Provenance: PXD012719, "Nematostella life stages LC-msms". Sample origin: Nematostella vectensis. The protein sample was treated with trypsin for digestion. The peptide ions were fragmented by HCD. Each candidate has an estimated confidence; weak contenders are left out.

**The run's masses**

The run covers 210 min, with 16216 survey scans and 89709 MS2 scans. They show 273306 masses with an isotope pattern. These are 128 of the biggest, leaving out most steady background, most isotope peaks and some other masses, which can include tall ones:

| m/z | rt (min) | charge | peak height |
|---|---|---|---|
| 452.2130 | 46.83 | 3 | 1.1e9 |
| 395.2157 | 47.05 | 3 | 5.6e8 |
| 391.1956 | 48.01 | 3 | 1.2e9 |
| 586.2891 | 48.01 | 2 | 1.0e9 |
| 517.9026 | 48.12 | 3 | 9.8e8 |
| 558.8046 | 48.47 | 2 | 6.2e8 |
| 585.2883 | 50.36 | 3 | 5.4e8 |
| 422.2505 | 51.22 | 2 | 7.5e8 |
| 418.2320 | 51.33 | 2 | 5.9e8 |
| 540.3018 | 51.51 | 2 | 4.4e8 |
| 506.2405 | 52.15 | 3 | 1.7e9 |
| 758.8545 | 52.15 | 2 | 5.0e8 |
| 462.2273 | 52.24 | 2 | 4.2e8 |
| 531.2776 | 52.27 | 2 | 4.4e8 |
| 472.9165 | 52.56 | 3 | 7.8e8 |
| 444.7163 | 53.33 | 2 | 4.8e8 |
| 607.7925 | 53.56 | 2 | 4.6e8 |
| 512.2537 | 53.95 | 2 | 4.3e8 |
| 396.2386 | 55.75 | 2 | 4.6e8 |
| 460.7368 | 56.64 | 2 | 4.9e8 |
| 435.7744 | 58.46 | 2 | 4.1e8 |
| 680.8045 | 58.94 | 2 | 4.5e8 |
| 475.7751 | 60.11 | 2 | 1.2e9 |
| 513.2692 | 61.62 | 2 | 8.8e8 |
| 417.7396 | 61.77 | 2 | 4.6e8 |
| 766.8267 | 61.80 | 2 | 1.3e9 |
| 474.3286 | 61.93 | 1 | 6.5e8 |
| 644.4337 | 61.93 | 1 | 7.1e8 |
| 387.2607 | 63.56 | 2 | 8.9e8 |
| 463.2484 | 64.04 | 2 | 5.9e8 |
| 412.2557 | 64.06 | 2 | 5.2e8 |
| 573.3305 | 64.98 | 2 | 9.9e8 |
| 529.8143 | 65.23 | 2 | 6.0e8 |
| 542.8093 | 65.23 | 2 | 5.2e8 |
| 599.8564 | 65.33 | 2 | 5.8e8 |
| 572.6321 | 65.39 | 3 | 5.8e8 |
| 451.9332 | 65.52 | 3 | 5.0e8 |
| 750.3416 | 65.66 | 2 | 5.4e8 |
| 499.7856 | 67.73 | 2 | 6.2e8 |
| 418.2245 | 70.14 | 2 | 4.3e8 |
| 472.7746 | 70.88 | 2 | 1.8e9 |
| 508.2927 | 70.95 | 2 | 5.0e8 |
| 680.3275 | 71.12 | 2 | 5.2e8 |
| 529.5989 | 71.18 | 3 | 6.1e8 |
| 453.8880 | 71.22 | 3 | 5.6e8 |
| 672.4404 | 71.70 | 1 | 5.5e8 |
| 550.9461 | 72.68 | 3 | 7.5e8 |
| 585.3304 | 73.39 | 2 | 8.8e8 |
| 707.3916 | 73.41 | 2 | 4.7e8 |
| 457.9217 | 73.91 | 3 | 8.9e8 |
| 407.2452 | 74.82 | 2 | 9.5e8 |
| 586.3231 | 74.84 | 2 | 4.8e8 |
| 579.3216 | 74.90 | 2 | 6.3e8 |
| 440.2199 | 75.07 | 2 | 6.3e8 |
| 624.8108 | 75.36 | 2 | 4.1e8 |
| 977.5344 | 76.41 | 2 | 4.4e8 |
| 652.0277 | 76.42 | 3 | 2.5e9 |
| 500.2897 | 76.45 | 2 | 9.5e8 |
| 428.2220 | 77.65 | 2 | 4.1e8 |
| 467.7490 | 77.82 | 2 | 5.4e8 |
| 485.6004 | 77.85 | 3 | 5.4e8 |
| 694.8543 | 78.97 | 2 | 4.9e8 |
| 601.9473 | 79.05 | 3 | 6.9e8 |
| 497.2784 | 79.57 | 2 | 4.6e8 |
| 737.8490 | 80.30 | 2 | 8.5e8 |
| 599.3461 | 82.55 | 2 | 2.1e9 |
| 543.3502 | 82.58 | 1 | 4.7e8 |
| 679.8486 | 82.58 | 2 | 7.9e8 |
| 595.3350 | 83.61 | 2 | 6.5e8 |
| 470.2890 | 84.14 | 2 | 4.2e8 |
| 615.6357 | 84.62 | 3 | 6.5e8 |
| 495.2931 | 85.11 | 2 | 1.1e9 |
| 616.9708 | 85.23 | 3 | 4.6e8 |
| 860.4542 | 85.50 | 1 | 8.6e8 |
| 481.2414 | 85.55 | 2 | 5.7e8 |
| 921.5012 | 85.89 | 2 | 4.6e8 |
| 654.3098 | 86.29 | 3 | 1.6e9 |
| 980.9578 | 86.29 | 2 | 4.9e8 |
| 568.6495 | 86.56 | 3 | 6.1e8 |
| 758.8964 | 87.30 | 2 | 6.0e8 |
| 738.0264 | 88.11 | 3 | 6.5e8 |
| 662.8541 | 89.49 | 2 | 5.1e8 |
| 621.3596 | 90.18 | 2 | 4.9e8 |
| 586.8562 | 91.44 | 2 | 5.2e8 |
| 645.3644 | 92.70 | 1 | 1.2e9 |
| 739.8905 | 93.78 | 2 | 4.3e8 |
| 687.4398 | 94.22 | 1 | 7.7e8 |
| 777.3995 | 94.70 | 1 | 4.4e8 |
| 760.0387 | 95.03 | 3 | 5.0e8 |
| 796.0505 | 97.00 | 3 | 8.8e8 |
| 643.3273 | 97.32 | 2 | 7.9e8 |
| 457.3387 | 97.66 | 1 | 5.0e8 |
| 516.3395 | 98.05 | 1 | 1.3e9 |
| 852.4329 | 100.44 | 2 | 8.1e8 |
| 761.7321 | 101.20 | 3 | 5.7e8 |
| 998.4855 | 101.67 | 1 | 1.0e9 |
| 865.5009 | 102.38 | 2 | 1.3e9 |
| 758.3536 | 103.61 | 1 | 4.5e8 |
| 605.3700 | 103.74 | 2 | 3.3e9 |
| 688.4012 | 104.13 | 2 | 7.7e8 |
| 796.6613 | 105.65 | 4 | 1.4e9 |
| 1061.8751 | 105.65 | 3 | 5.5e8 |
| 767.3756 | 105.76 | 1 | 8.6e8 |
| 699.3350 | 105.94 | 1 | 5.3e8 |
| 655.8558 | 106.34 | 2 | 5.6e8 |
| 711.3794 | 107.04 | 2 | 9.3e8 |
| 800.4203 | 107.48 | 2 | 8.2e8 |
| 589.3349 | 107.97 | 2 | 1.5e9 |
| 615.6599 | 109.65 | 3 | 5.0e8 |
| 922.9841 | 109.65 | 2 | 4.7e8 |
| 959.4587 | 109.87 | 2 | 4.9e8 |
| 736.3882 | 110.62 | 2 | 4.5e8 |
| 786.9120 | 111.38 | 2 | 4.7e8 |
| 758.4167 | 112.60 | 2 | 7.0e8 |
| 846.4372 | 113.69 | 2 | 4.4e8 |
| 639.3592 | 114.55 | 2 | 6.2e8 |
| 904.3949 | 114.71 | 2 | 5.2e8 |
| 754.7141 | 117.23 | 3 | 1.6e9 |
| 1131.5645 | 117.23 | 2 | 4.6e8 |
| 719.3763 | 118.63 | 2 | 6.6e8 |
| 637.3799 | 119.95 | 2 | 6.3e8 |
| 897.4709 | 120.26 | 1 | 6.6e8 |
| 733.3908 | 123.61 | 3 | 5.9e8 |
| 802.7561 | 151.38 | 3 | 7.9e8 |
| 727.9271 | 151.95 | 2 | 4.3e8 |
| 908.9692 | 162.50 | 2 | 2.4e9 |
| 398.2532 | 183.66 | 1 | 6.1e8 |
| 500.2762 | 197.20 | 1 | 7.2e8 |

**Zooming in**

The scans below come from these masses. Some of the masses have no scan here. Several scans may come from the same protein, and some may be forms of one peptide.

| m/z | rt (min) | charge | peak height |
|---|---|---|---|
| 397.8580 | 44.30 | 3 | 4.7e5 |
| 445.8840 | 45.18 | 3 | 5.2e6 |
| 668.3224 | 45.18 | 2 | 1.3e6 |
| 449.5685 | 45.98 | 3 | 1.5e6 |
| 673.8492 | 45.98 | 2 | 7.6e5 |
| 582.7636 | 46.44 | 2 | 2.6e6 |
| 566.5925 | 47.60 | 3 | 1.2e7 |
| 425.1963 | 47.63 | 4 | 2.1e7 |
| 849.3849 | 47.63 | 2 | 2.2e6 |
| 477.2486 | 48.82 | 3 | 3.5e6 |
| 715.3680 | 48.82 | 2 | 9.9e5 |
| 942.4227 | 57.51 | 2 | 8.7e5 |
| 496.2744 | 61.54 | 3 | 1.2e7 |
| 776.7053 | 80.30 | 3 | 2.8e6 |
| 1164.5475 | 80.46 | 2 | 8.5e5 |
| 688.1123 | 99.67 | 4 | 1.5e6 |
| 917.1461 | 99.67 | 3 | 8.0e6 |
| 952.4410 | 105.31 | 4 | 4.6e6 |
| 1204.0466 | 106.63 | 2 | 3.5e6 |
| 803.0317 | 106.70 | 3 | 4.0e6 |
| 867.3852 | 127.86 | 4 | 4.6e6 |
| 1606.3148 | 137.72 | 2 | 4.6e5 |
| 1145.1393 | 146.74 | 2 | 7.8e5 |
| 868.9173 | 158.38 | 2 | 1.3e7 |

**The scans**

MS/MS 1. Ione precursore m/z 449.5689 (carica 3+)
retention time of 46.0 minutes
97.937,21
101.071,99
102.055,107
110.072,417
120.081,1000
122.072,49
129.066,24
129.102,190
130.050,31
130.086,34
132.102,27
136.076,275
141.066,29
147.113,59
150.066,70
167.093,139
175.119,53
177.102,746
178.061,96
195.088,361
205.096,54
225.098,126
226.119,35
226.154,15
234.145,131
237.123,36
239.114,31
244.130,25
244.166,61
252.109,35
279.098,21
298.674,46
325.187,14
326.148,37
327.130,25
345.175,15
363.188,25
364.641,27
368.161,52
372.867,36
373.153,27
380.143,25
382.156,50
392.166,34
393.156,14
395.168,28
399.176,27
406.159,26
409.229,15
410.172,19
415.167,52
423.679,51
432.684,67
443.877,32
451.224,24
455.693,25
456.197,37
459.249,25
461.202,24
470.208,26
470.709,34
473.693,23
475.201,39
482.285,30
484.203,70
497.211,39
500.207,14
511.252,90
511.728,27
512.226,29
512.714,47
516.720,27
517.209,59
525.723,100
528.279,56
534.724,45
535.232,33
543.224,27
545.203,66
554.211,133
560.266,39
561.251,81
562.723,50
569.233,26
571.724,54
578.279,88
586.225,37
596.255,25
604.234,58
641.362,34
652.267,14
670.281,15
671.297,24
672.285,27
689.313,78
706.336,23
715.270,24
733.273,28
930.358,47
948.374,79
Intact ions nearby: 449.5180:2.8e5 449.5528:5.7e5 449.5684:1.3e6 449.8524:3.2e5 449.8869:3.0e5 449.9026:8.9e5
Peptide matches:
1. DKVANLQQSESK | 0.90
Fragment ions: 101.071: immonium Q, 102.055: immonium E, 129.102: y1-H2O, 130.086: y1-NH3, 147.113: y1, 226.119: b2-H2O, 234.145: y2, 244.130: b2, 325.187: b3-H2O, 345.175: y3-H2O, 363.188: y3, 511.252: b5-NH3, 528.279: b5, 560.266: y5-H2O, 561.251: y5-NH3, 578.279: y5, 641.362: b6, 689.313: y6-NH3, 706.336: y6

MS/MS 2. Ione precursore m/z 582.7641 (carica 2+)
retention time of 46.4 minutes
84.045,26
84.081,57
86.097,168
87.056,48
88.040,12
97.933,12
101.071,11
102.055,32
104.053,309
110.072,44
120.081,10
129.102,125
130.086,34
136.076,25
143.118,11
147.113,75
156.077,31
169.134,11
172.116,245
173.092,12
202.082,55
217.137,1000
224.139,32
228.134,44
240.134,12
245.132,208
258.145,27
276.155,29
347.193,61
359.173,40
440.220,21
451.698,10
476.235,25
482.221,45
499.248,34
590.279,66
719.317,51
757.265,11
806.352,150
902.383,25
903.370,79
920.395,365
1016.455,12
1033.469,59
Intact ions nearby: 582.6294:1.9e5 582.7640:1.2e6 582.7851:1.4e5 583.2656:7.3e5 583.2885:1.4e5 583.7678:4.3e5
Peptide matches:
1. MLNSENEAEK | 0.99
Fragment ions: 84.045: immonium E-H2O, 84.081: immonium K-NH3, 86.097: immonium L/I, 87.056: immonium N, 102.055: immonium E, 104.053: immonium M, 129.102: y1-H2O, 130.086: y1-NH3, 147.113: y1, 202.082: internal NS, 217.137: a2, 228.134: internal LN, 245.132: b2, 258.145: y2-H2O, 276.155: y2, 347.193: y3, 359.173: b3, 451.698: y8-H2O++, 476.235: y4, 590.279: y5, 719.317: y6, 806.352: y7, 902.383: y8-H2O, 903.370: y8-NH3, 920.395: y8, 1016.455: y9-NH3

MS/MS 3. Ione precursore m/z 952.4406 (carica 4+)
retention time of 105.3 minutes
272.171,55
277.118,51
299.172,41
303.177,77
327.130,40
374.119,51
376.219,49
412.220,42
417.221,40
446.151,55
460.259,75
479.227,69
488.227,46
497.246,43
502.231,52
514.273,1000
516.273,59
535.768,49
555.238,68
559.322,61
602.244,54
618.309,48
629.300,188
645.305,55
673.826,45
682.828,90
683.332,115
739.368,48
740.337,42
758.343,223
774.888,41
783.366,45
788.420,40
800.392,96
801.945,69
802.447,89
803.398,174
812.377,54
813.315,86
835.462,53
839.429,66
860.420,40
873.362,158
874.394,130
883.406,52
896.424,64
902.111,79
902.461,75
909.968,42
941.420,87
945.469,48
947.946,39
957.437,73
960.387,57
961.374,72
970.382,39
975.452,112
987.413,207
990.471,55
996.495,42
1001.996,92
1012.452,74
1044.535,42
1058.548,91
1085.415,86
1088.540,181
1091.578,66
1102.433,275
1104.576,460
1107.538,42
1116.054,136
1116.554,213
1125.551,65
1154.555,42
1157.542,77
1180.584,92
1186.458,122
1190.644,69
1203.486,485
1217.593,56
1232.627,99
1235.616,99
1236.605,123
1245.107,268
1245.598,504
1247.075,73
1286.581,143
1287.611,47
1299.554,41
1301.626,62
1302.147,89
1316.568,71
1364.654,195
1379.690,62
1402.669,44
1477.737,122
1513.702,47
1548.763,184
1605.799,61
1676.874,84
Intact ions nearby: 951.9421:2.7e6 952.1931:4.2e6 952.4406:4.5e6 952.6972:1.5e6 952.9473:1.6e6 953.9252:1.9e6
Peptide matches:
1. IRDMETGATLFEIAKPDNIDEEITDNDEDPNAGR isolated at M+2 | 0.98
Fragment ions: 277.118: internal FE, 303.177: y3, 327.130: internal PDN, 374.119: internal DEE, 412.220: internal AKPD, 417.221: y4, 446.151: internal TDND, 479.227: b9-H2O++, 488.227: b9++, 497.246: y5-NH3, 514.273: y5, 535.768: b10-H2O++, 555.238: internal PDNID, 602.244: y11++, 618.309: b11++, 629.300: y6, 645.305: b5, 673.826: b12-H2O++, 682.828: b12++, 683.332: b12++ iso1, 739.368: b13++, 740.337: y7-H2O, 758.343: y7, 774.888: b14++, 873.362: y8, 874.394: b8, 957.437: b9-H2O, 970.382: y9-NH3, 975.452: b9, 987.413: y9, 1001.996: b18++, 1058.548: b19++, 1085.415: y10-NH3, 1088.540: b10, 1102.433: y10, 1107.538: b20-NH3++, 1116.054: b20++, 1116.554: b20++ iso1, 1180.584: b21++, 1186.458: y11-NH3, 1203.486: y11, 1217.593: b11-H2O, 1235.616: b11, 1245.107: b22++, 1299.554: y12-NH3, 1301.626: b23++, 1316.568: y12, 1364.654: b12, 1477.737: b13, 1548.763: b14, 1676.874: b15

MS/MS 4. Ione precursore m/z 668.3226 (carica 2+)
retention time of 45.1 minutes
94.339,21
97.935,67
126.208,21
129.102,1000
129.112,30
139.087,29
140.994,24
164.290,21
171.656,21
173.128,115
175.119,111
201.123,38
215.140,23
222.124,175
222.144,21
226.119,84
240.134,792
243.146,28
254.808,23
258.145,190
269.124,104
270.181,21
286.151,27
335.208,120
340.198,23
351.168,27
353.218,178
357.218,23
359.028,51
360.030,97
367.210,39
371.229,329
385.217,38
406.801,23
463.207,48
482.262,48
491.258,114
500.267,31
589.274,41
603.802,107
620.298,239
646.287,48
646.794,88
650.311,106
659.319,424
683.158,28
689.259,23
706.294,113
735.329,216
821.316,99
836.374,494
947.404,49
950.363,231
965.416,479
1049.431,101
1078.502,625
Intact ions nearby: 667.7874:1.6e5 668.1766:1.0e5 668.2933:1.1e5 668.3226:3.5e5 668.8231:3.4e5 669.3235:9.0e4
Peptide matches:
1. EKLETDETNTR | 0.99
Fragment ions: 129.112: immonium R, 175.119: y1, 240.134: b2-H2O, 258.145: b2, 353.218: b3-H2O, 371.229: b3, 482.262: b4-H2O, 491.258: y4, 500.267: b4, 603.802: y10++, 620.298: y5, 659.319: p-H2O++, 735.329: y6, 836.374: y7, 947.404: y8-H2O, 965.416: y8, 1078.502: y9

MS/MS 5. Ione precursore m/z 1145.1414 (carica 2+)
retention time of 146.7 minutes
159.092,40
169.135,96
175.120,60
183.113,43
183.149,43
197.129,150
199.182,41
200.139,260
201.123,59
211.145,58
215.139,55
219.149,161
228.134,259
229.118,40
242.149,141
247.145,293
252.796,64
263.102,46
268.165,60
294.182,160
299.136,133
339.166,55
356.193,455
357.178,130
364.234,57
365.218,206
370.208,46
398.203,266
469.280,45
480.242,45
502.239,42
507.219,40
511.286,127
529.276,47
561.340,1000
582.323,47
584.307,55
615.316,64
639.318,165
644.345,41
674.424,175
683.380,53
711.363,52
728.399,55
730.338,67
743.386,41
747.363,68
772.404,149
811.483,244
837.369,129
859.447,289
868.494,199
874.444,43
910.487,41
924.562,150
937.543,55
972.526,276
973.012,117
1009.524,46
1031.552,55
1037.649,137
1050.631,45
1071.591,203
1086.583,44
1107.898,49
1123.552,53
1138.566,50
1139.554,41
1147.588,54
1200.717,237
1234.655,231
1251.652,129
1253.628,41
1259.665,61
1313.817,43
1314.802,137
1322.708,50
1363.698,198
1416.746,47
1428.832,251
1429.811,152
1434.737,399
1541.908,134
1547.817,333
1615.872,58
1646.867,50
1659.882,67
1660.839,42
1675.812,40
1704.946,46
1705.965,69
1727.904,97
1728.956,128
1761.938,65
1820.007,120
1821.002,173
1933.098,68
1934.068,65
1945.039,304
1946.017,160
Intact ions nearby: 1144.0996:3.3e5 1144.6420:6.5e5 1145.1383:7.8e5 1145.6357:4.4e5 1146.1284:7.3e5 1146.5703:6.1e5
Peptide matches:
1. NLQLDYLDLYLIHIPVAFK isolated at M+1 | 0.99
Fragment ions: 200.139: a2, 228.134: b2, 268.165: internal PVA, 294.182: y2, 339.166: b3-NH3, 356.193: b3, 357.178: internal QLD, 364.234: internal LIH, 365.218: y3, 469.280: b4, 561.340: y5, 584.307: b5, 674.424: y6, 730.338: b6-NH3, 747.363: b6, 811.483: y7, 910.487: y15++, 924.562: y8, 1037.649: y9, 1071.591: b18++, 1200.717: y10, 1313.817: y11, 1428.832: y12, 1541.908: y13, 1704.946: y14, 1727.904: b14, 1820.007: y15, 1821.002: y15 iso1, 1933.098: y16

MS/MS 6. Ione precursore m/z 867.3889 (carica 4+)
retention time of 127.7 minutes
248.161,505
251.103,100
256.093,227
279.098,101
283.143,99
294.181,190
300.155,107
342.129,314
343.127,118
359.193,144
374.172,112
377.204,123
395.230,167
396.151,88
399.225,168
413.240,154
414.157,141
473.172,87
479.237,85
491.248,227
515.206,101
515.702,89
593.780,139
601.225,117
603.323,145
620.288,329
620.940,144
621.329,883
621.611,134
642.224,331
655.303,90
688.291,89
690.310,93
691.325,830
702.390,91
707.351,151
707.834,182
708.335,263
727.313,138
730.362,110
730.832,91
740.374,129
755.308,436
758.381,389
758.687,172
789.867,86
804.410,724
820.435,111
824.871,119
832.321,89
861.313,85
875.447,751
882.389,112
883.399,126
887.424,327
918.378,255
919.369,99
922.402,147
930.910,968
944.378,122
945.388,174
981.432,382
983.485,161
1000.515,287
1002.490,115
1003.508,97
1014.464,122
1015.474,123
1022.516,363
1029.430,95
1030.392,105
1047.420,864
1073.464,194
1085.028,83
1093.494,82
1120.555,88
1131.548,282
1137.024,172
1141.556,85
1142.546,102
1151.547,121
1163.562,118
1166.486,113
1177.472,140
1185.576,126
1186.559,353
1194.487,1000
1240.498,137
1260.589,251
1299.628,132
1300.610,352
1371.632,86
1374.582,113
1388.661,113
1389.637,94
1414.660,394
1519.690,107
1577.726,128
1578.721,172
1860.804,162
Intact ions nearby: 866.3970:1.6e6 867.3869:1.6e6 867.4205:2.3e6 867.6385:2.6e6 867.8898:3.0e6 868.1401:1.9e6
Peptide matches:
1. NTC[+57.0215]EHIYEFPTLTPDEMQEMIEHPFETK | 0.99
Fragment ions: 248.161: y2, 342.129: internal PDE, 359.193: y3-H2O, 374.172: internal EFP, 377.204: y3, 413.240: internal PTLT, 473.172: internal PDEM, 515.206: b8-H2O++, 515.702: b8-NH3++, 601.225: internal PDEMQ, 620.940: y15+++, 621.329: y5, 642.224: b5, 688.291: b11-NH3++, 740.374: y6-H2O, 755.308: b6, 758.381: y6, 824.871: y13++, 882.389: y14++, 887.424: y7, 918.378: b7, 922.402: y15-NH3++, 930.910: y15++, 981.432: y16++, 983.485: y8-NH3, 1000.515: y8, 1030.392: b8-NH3, 1047.420: b8, 1131.548: y9, 1137.024: y19++, 1166.486: a9, 1177.472: b9-NH3, 1194.487: b9, 1260.589: y10, 1371.632: y11-NH3, 1374.582: b11-H2O, 1388.661: y11, 1519.690: y12, 1860.804: y15

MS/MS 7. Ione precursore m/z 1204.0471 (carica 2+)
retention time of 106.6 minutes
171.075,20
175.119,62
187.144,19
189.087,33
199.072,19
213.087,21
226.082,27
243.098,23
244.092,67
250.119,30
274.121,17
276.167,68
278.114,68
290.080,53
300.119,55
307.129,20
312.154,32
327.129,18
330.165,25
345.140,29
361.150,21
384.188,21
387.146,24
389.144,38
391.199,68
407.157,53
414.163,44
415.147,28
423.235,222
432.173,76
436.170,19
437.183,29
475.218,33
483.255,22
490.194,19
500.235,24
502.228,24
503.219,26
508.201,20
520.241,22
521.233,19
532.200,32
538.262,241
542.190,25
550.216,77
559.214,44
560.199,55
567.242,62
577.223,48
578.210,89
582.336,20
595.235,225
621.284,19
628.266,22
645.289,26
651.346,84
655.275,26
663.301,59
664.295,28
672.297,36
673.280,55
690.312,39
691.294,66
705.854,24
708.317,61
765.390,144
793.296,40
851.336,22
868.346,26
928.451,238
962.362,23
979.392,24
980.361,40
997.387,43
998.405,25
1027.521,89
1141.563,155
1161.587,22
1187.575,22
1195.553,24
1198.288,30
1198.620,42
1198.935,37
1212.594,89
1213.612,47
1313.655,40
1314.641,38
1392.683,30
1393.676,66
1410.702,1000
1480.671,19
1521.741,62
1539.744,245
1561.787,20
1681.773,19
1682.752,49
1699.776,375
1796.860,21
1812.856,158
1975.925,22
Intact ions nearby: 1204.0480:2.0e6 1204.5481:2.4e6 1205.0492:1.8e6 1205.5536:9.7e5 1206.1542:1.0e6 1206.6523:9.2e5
Peptide matches:
1. STENYLC[+57.0215]EPTANVYNIDFTR | 0.99
Fragment ions: 171.075: b2-H2O, 175.119: y1, 189.087: b2, 226.082: internal EN-H2O, 244.092: internal EN, 250.119: internal NY-CO, 274.121: internal LC[+57.0215], 276.167: y2, 278.114: internal NY, 290.080: internal C[+57.0215]E, 300.119: b3-H2O, 327.129: internal TEN-H2O, 345.140: internal TEN, 384.188: internal PTAN, 389.144: internal ENY-H2O, 391.199: internal NYL, 407.157: internal ENY, 414.163: b4-H2O, 415.147: b4-NH3, 423.235: y3, 432.173: b4, 437.183: internal YLC[+57.0215], 483.255: internal PTANV, 508.201: internal TENY, 520.241: internal ENYL, 521.233: y4-NH3, 538.262: y4, 567.242: a5, 577.223: b5-H2O, 578.210: b5-NH3, 595.235: b5, 651.346: y5, 690.312: b6-H2O, 691.294: b6-NH3, 705.854: y12++, 708.317: b6, 765.390: y6, 868.346: b7, 928.451: y7, 979.392: b8-H2O, 980.361: b8-NH3, 997.387: b8, 1027.521: y8, 1141.563: y9, 1212.594: y10, 1313.655: y11, 1392.683: y12-H2O, 1393.676: y12-NH3, 1410.702: y12, 1521.741: y13-H2O, 1539.744: y13, 1681.773: y14-H2O, 1682.752: y14-NH3, 1699.776: y14, 1812.856: y15, 1975.925: y16

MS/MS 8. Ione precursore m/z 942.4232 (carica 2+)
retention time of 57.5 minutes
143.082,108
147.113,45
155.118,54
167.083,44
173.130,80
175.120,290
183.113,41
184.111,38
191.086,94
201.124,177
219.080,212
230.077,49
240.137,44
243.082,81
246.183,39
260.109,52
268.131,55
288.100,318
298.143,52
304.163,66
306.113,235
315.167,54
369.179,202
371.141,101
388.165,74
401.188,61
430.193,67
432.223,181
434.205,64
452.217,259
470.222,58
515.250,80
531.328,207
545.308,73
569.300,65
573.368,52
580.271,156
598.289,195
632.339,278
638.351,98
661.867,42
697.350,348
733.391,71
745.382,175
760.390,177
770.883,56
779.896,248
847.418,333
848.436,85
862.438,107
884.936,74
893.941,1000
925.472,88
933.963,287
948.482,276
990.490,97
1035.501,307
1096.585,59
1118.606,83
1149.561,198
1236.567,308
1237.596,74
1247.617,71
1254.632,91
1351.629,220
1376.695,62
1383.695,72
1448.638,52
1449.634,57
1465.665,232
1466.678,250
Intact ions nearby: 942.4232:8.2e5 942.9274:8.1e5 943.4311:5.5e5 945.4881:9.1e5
Peptide matches:
1. SMSLNDSNSTSQSLQER | 0.99
Fragment ions: 175.120: y1, 191.086: a2, 219.080: b2, 288.100: b3-H2O, 304.163: y2, 306.113: b3, 315.167: internal SLN, 401.188: b4-H2O, 430.193: internal SLND, 432.223: y3, 545.308: y4, 632.339: y5, 760.390: y6, 847.418: y7, 948.482: y8, 1035.501: y9, 1149.561: y10, 1236.567: y11, 1351.629: y12, 1448.638: y13-NH3, 1449.634: y13-NH3 iso1, 1465.665: y13, 1466.678: y13 iso1

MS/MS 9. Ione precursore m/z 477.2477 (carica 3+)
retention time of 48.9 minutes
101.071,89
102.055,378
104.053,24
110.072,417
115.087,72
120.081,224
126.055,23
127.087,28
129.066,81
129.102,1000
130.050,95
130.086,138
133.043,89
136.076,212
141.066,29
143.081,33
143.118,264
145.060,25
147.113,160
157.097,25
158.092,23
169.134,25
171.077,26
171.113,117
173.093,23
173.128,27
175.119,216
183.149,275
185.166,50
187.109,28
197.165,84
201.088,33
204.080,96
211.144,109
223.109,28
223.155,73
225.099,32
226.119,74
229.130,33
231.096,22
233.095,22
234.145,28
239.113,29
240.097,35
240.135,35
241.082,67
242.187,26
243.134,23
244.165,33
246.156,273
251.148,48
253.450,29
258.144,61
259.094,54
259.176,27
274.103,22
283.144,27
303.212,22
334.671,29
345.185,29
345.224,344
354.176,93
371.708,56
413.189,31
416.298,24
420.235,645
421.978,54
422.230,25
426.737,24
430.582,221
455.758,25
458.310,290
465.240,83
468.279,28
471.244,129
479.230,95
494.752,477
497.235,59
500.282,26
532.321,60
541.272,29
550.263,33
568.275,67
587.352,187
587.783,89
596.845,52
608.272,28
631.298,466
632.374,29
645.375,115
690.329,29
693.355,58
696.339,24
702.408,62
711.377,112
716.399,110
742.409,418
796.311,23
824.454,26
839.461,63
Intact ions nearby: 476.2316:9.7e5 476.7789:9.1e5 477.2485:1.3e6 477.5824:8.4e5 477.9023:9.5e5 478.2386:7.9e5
Peptide matches:
1. QQKEAEEELVAR | 0.98
Fragment ions: 101.071: a1, 102.055: immonium E, 158.092: y1-NH3, 175.119: y1, 229.130: a2, 239.113: b2-H2O, 240.097: b2-NH3, 246.156: y2, 345.224: y3, 413.189: b7-H2O++, 458.310: y4, 471.244: p-H2O+++, 497.235: b4-NH3, 568.275: b5-NH3, 587.352: y5, 696.339: b6-H2O, 716.399: y6

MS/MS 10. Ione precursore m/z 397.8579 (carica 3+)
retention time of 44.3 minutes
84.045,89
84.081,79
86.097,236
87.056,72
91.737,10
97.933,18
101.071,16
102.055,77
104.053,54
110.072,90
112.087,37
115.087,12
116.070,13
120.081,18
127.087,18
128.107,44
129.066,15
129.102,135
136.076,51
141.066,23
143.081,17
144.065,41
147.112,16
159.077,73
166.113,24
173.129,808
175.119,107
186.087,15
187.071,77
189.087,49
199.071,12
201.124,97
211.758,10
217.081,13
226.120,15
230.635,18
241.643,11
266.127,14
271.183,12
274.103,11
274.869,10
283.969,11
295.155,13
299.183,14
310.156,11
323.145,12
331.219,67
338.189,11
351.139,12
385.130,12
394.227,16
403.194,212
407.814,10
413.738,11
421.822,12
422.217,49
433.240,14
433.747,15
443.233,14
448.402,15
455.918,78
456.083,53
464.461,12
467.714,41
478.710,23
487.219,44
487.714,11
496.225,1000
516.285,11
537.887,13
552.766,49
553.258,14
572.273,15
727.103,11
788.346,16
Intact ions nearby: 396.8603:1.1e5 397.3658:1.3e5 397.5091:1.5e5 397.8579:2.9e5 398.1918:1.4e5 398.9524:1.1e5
Peptide matches:
1. SLGESEEERR | 0.99
Fragment ions: 84.045: immonium E-H2O, 86.097: immonium L/I, 102.055: immonium E, 112.087: immonium R-NH3, 159.077: internal GE-CO, 166.113: y2++, 173.129: a2, 175.119: y1, 187.071: internal GE, 189.087: internal ES-CO, 199.071: internal ES-H2O, 201.124: b2, 217.081: internal ES, 230.635: y3++, 274.103: internal GES, 295.155: y4++, 331.219: y2, 403.194: y6++, 443.233: y3-NH3, 467.714: y7++, 487.219: y8-H2O++, 487.714: y8-NH3++, 496.225: y8++, 552.766: y9++, 572.273: y4-NH3, 788.346: y6-NH3

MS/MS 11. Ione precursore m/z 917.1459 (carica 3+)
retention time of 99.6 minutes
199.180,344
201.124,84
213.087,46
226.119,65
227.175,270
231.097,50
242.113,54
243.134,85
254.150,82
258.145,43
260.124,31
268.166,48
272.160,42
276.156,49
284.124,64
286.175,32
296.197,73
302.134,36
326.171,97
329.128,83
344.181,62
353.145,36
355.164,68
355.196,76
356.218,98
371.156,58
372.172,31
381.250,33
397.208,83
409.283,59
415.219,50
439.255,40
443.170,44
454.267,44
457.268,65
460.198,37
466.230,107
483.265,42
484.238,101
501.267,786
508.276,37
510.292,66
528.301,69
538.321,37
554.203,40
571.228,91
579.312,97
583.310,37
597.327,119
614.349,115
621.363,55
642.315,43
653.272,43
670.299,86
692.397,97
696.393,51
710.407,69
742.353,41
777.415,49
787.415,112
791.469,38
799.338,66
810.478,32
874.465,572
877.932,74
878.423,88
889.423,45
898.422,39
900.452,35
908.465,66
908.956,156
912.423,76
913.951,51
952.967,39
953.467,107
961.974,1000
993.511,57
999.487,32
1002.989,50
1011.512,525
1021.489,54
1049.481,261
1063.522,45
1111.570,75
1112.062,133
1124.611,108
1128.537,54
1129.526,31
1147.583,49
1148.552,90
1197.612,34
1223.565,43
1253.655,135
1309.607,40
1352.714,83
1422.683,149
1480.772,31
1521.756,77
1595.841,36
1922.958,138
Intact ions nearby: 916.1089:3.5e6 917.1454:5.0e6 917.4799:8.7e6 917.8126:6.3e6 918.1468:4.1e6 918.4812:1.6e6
Peptide matches:
1. LLETASIVPAC[+57.0215]NQVELHPYLPQEK | 0.99
Fragment ions: 199.180: a2, 201.124: internal SI, 213.087: internal ET-H2O, 226.119: internal PQ, 227.175: b2, 231.097: internal ET, 242.113: internal TAS-H2O, 243.134: internal LE, 254.150: internal ASI-H2O, 258.145: y2-H2O, 260.124: internal TAS, 268.166: internal VPA, 272.160: internal ASI, 276.156: y2, 284.124: internal ETA-H2O, 302.134: internal ETA, 326.171: internal LET-H2O, 329.128: internal PAC[+57.0215], 344.181: internal LET, 355.164: internal PQE, 356.218: b3, 381.250: internal IVPA, 415.219: internal LETA, 439.255: b4-H2O, 443.170: internal PAC[+57.0215]N, 457.268: b4, 484.238: y4-NH3, 501.267: y4, 510.292: b5-H2O, 528.301: b5, 571.228: internal PAC[+57.0215]NQ, 597.327: b6-H2O, 614.349: y5, 670.299: internal PAC[+57.0215]NQV, 710.407: b7-H2O, 777.415: y6, 874.465: y7, 877.932: y14++, 952.967: y16-H2O++, 953.467: y16-NH3++, 961.974: y16++, 993.511: y8-H2O, 1002.989: y17-NH3++, 1011.512: y8, 1111.570: y19++, 1112.062: y19++ iso1, 1124.611: y9, 1197.612: y21++, 1253.655: y10, 1352.714: y11, 1480.772: y12, 1922.958: y16

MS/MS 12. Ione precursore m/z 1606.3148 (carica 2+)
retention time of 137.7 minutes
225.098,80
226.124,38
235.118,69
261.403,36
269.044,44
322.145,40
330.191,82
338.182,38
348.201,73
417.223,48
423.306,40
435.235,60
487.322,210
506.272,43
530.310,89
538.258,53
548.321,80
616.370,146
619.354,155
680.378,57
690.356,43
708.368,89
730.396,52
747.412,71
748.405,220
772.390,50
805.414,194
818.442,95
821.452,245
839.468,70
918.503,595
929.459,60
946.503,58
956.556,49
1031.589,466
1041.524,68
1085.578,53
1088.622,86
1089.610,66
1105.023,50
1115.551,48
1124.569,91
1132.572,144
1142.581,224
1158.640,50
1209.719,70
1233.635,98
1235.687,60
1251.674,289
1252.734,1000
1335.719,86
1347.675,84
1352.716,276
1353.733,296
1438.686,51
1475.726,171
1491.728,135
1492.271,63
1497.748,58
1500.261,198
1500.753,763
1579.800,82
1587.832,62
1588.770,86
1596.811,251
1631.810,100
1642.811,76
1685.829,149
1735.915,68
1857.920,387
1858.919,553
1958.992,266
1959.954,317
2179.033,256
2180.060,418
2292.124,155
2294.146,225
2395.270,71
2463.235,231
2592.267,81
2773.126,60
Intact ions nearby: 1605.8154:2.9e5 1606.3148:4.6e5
Peptide matches:
1. LPHSIAEGIIGYTPEGVQNTWQAMEGLVAK isolated at M+2 | 0.99
Fragment ions: 225.098: internal HS, 235.118: internal PH, 330.191: b3-H2O, 338.182: internal HSI, 348.201: b3, 417.223: b4-H2O, 435.235: b4, 487.322: y5, 506.272: internal PHSIA, 530.310: b5-H2O, 548.321: b5, 616.370: y6, 619.354: b6, 730.396: b7-H2O, 747.412: y7, 748.405: b7, 805.414: b8, 818.442: y8, 918.503: b9, 929.459: y17++, 946.503: y9, 1031.589: b10, 1088.622: b11, 1115.551: y10-NH3, 1132.572: y10, 1233.635: y11, 1251.674: b12, 1347.675: y12, 1352.716: b13, 1438.686: b27-NH3++, 1475.726: y13, 1491.728: y28-NH3++, 1500.261: y28++, 1500.753: y28++ iso1, 1596.811: p-NH3++, 1631.810: y15, 1857.920: y17, 1858.919: y17 iso1, 1958.992: y18, 1959.954: b19-NH3, 2179.033: y20, 2292.124: y21, 2463.235: b23

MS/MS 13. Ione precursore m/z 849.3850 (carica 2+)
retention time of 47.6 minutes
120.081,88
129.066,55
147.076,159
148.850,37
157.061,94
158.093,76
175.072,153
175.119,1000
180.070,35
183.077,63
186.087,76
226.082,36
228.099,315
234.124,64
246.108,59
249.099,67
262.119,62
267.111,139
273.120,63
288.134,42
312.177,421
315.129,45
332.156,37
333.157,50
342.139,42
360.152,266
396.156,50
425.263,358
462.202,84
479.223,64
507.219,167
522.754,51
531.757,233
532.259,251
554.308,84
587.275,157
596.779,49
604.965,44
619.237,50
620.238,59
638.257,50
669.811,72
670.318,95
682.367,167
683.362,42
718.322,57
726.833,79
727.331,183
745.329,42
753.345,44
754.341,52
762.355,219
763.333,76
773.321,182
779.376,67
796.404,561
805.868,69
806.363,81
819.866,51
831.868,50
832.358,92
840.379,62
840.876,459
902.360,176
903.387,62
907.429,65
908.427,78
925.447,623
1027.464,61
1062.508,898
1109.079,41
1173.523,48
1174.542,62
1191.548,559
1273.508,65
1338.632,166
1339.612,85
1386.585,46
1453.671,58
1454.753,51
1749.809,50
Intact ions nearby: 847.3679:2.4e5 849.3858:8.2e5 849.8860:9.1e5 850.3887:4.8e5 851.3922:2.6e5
Peptide matches:
1. SSANFEHENQELHR | 0.99
Fragment ions: 120.081: immonium F, 147.076: a2, 157.061: b2-H2O, 158.093: y1-NH3, 175.072: b2, 175.119: y1, 186.087: internal AN, 228.099: b3-H2O, 234.124: internal NF-CO, 246.108: b3, 249.099: internal EH-H2O, 262.119: internal NF, 267.111: internal EH, 273.120: internal SAN, 312.177: y2, 332.156: a4, 333.157: internal ANF, 342.139: b4-H2O, 360.152: b4, 425.263: y3, 462.202: internal ANFE, 479.223: a5, 507.219: b5, 522.754: y8-H2O++, 531.757: y8++, 532.259: y8++ iso1, 554.308: y4, 587.275: y9-H2O++, 619.237: b6-NH3, 669.811: y10++, 670.318: y10++ iso1, 682.367: y5, 718.322: y11-NH3++, 726.833: y11++, 745.329: a7, 753.345: y12-H2O++, 762.355: y12++, 773.321: b7, 779.376: y6-NH3, 796.404: y6, 805.868: y13++, 806.363: y13++ iso1, 840.379: p-H2O++, 840.876: p-NH3++, 902.360: b8, 907.429: y7-H2O, 908.427: y7-NH3, 925.447: y7, 1062.508: y8, 1191.548: y9, 1273.508: b11, 1338.632: y10, 1386.585: b12

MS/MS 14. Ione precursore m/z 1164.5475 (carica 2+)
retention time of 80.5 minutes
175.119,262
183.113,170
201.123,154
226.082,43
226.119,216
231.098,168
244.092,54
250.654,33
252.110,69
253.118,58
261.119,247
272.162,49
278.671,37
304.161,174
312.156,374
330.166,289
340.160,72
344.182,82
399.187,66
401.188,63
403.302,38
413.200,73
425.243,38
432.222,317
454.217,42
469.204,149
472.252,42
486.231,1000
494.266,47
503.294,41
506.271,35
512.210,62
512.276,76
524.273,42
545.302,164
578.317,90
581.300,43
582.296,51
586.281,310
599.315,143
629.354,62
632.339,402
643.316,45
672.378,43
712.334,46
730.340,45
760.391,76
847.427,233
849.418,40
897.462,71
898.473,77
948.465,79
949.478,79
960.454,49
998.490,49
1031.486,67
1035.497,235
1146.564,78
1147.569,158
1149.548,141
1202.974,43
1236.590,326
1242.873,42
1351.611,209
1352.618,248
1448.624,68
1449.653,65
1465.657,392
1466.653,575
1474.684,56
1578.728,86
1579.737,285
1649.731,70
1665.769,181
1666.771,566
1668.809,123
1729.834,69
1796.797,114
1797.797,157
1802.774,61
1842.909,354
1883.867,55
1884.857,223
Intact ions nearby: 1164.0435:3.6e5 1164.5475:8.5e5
Peptide matches:
1. VTELSMSLNDSNSTSQSLQER isolated at M+2 | 0.98
Fragment ions: 175.119: y1, 183.113: b2-H2O, 201.123: b2, 304.161: y2, 312.156: b3-H2O, 330.166: b3, 344.182: internal TEL, 425.243: b4-H2O, 432.222: y3, 512.276: b5-H2O, 545.302: y4, 632.339: y5, 643.316: b6-H2O, 730.340: b7-H2O, 760.391: y6, 847.427: y7, 948.465: y8, 1035.497: y9, 1149.548: y10, 1236.590: y11, 1351.611: y12, 1352.618: y12 iso1, 1448.624: y13-NH3, 1465.657: y13, 1466.653: y13 iso1, 1578.728: y14, 1579.737: y14 iso1, 1665.769: y15, 1666.771: y15 iso1, 1796.797: y16, 1797.797: y16 iso1, 1883.867: y17, 1884.857: y17 iso1

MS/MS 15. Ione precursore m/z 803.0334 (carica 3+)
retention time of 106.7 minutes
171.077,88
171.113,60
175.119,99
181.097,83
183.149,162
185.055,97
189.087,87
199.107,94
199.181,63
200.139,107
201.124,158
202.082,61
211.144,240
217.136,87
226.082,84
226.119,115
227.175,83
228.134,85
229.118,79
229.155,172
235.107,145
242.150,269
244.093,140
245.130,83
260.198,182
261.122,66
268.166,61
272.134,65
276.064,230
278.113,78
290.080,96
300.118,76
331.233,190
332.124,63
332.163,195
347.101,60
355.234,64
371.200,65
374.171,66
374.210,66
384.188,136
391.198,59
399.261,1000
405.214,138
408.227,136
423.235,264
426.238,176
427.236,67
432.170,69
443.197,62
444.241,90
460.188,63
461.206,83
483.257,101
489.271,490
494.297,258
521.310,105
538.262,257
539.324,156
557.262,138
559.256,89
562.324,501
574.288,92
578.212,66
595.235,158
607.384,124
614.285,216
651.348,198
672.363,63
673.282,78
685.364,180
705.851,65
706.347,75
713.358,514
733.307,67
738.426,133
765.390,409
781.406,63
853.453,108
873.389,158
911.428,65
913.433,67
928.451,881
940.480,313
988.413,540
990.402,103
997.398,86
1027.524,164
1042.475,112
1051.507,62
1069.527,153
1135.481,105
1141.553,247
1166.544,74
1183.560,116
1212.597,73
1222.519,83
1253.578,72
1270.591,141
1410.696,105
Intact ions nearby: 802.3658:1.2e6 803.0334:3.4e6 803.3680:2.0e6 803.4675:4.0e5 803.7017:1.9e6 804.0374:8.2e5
Same neutral mass as scan 7, in a different charge state and at about the same time. Shared peaks include scan 7's y5, y6, y7, y8, y9, y10, y12 and y12++.
Peptide matches:
1. STENYLC[+57.0215]EPTANVYNIDFTR | 0.99
Fragment ions: 171.077: b2-H2O, 175.119: y1, 189.087: b2, 261.122: y4-NH3++, 300.118: b3-H2O, 384.188: internal PTAN, 391.198: internal NYL, 423.235: y3, 432.170: b4, 483.257: internal PTANV, 538.262: y4, 578.212: b5-NH3, 595.235: b5, 651.348: y5, 705.851: y12++, 706.347: y12++ iso1, 765.390: y6, 911.428: y7-NH3, 928.451: y7, 997.398: b8, 1027.524: y8, 1141.553: y9, 1212.597: y10, 1410.696: y12

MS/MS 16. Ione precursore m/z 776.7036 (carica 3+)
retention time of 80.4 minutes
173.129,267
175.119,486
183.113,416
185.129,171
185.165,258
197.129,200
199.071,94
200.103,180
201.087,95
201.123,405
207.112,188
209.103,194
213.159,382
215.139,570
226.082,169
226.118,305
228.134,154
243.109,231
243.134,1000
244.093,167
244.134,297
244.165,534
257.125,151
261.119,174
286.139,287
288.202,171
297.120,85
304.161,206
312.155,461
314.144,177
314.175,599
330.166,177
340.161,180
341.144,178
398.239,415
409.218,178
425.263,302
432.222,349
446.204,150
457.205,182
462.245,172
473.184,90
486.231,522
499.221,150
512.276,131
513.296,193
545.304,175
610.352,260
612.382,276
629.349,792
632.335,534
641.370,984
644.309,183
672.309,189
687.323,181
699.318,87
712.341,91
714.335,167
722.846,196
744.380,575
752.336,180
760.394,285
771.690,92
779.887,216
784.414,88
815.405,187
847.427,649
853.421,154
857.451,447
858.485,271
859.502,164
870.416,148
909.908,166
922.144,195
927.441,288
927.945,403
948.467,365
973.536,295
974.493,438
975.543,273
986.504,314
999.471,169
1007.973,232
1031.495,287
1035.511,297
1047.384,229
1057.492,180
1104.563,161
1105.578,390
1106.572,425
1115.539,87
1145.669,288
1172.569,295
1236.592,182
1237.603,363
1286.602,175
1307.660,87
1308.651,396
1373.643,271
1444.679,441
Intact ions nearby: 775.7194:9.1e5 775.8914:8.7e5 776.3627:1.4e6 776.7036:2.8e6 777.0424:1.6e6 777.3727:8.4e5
Peptide matches:
1. VTELSMSLNDSNSTSQSLQER isolated at M+2 | 0.98
Fragment ions: 173.129: a2, 175.119: y1, 183.113: b2-H2O, 201.123: b2, 304.161: y2, 312.155: b3-H2O, 330.166: b3, 432.222: y3, 512.276: b5-H2O, 545.304: y4, 632.335: y5, 760.394: y6, 847.427: y7, 948.467: y8, 1035.511: y9, 1236.592: y11, 1237.603: y11 iso1

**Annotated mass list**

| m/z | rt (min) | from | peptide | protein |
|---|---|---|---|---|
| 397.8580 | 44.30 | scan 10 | SLGESEEERR | CEP250 coiled coil domain-containing protein (A7S1K9) |
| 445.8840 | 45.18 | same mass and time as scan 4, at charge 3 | EKLETDETNTR | CEP250 coiled coil domain-containing protein (A7S1K9) |
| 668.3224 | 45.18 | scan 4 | EKLETDETNTR | CEP250 coiled coil domain-containing protein (A7S1K9) |
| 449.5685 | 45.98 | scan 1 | DKVANLQQSESK | CEP250 coiled coil domain-containing protein (A7S1K9) |
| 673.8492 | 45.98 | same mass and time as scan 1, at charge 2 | DKVANLQQSESK | CEP250 coiled coil domain-containing protein (A7S1K9) |
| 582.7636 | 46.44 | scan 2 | MLNSENEAEK | CEP250 coiled coil domain-containing protein (A7S1K9) |
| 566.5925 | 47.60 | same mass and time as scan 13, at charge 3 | SSANFEHENQELHR | CEP250 coiled coil domain-containing protein (A7S1K9) |
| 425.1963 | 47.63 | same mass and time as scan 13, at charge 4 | SSANFEHENQELHR | CEP250 coiled coil domain-containing protein (A7S1K9) |
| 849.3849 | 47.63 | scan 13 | SSANFEHENQELHR | CEP250 coiled coil domain-containing protein (A7S1K9) |
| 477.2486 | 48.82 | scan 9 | QQKEAEEELVAR | CEP250 coiled coil domain-containing protein (A7S1K9) |
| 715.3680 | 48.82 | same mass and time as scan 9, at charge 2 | QQKEAEEELVAR | CEP250 coiled coil domain-containing protein (A7S1K9) |
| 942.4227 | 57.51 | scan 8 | SMSLNDSNSTSQSLQER | CEP250 coiled coil domain-containing protein (A7S1K9) |
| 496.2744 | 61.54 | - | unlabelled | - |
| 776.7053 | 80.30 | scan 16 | VTELSMSLNDSNSTSQSLQER isolated at M+2 | CEP250 coiled coil domain-containing protein (A7S1K9) |
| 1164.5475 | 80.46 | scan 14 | VTELSMSLNDSNSTSQSLQER isolated at M+2 | CEP250 coiled coil domain-containing protein (A7S1K9) |
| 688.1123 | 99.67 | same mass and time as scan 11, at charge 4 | LLETASIVPAC[+57.0215]NQVELHPYLPQEK | NADP-dependent oxidoreductase domain-containing protein (A7SIT3) |
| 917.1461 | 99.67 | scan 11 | LLETASIVPAC[+57.0215]NQVELHPYLPQEK | NADP-dependent oxidoreductase domain-containing protein (A7SIT3) |
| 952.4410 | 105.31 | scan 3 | IRDMETGATLFEIAKPDNIDEEITDNDEDPNAGR isolated at M+2 | GMP phosphodiesterase delta subunit domain-containing protein (A7RLW3) |
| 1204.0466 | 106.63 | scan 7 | STENYLC[+57.0215]EPTANVYNIDFTR | GMP phosphodiesterase delta subunit domain-containing protein (A7RLW3) |
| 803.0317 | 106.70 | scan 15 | STENYLC[+57.0215]EPTANVYNIDFTR | GMP phosphodiesterase delta subunit domain-containing protein (A7RLW3) |
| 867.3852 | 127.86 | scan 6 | NTC[+57.0215]EHIYEFPTLTPDEMQEMIEHPFETK | GMP phosphodiesterase delta subunit domain-containing protein (A7RLW3) |
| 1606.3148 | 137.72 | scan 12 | LPHSIAEGIIGYTPEGVQNTWQAMEGLVAK isolated at M+2 | NADP-dependent oxidoreductase domain-containing protein (A7SIT3) |
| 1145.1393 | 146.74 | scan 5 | NLQLDYLDLYLIHIPVAFK isolated at M+1 | NADP-dependent oxidoreductase domain-containing protein (A7SIT3) |
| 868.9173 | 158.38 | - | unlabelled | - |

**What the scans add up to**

- Scans 1, 2, 4, 8, 9, 10, 13, 14 and 16: 8 peptides of CEP250 coiled coil domain-containing protein (NEMVEDRAFT_v1g165346, A7S1K9). These scans cover residues 62-71, 124-135, 173-182, 231-251, 324-335, 391-401 and 412-425 of its 586 residues.
- Scans 3, 6, 7 and 15: 3 peptides of GMP phosphodiesterase delta subunit domain-containing protein (NEMVEDRAFT_v1g179537, A7RLW3). These scans cover residues 55-74, 77-110 and 171-198 of its 221 residues.
- Scans 5, 11 and 12: 3 peptides of NADP-dependent oxidoreductase domain-containing protein (NEMVEDRAFT_v1g190239, A7SIT3). These scans cover residues 102-120, 125-154 and 173-196 of its 323 residues.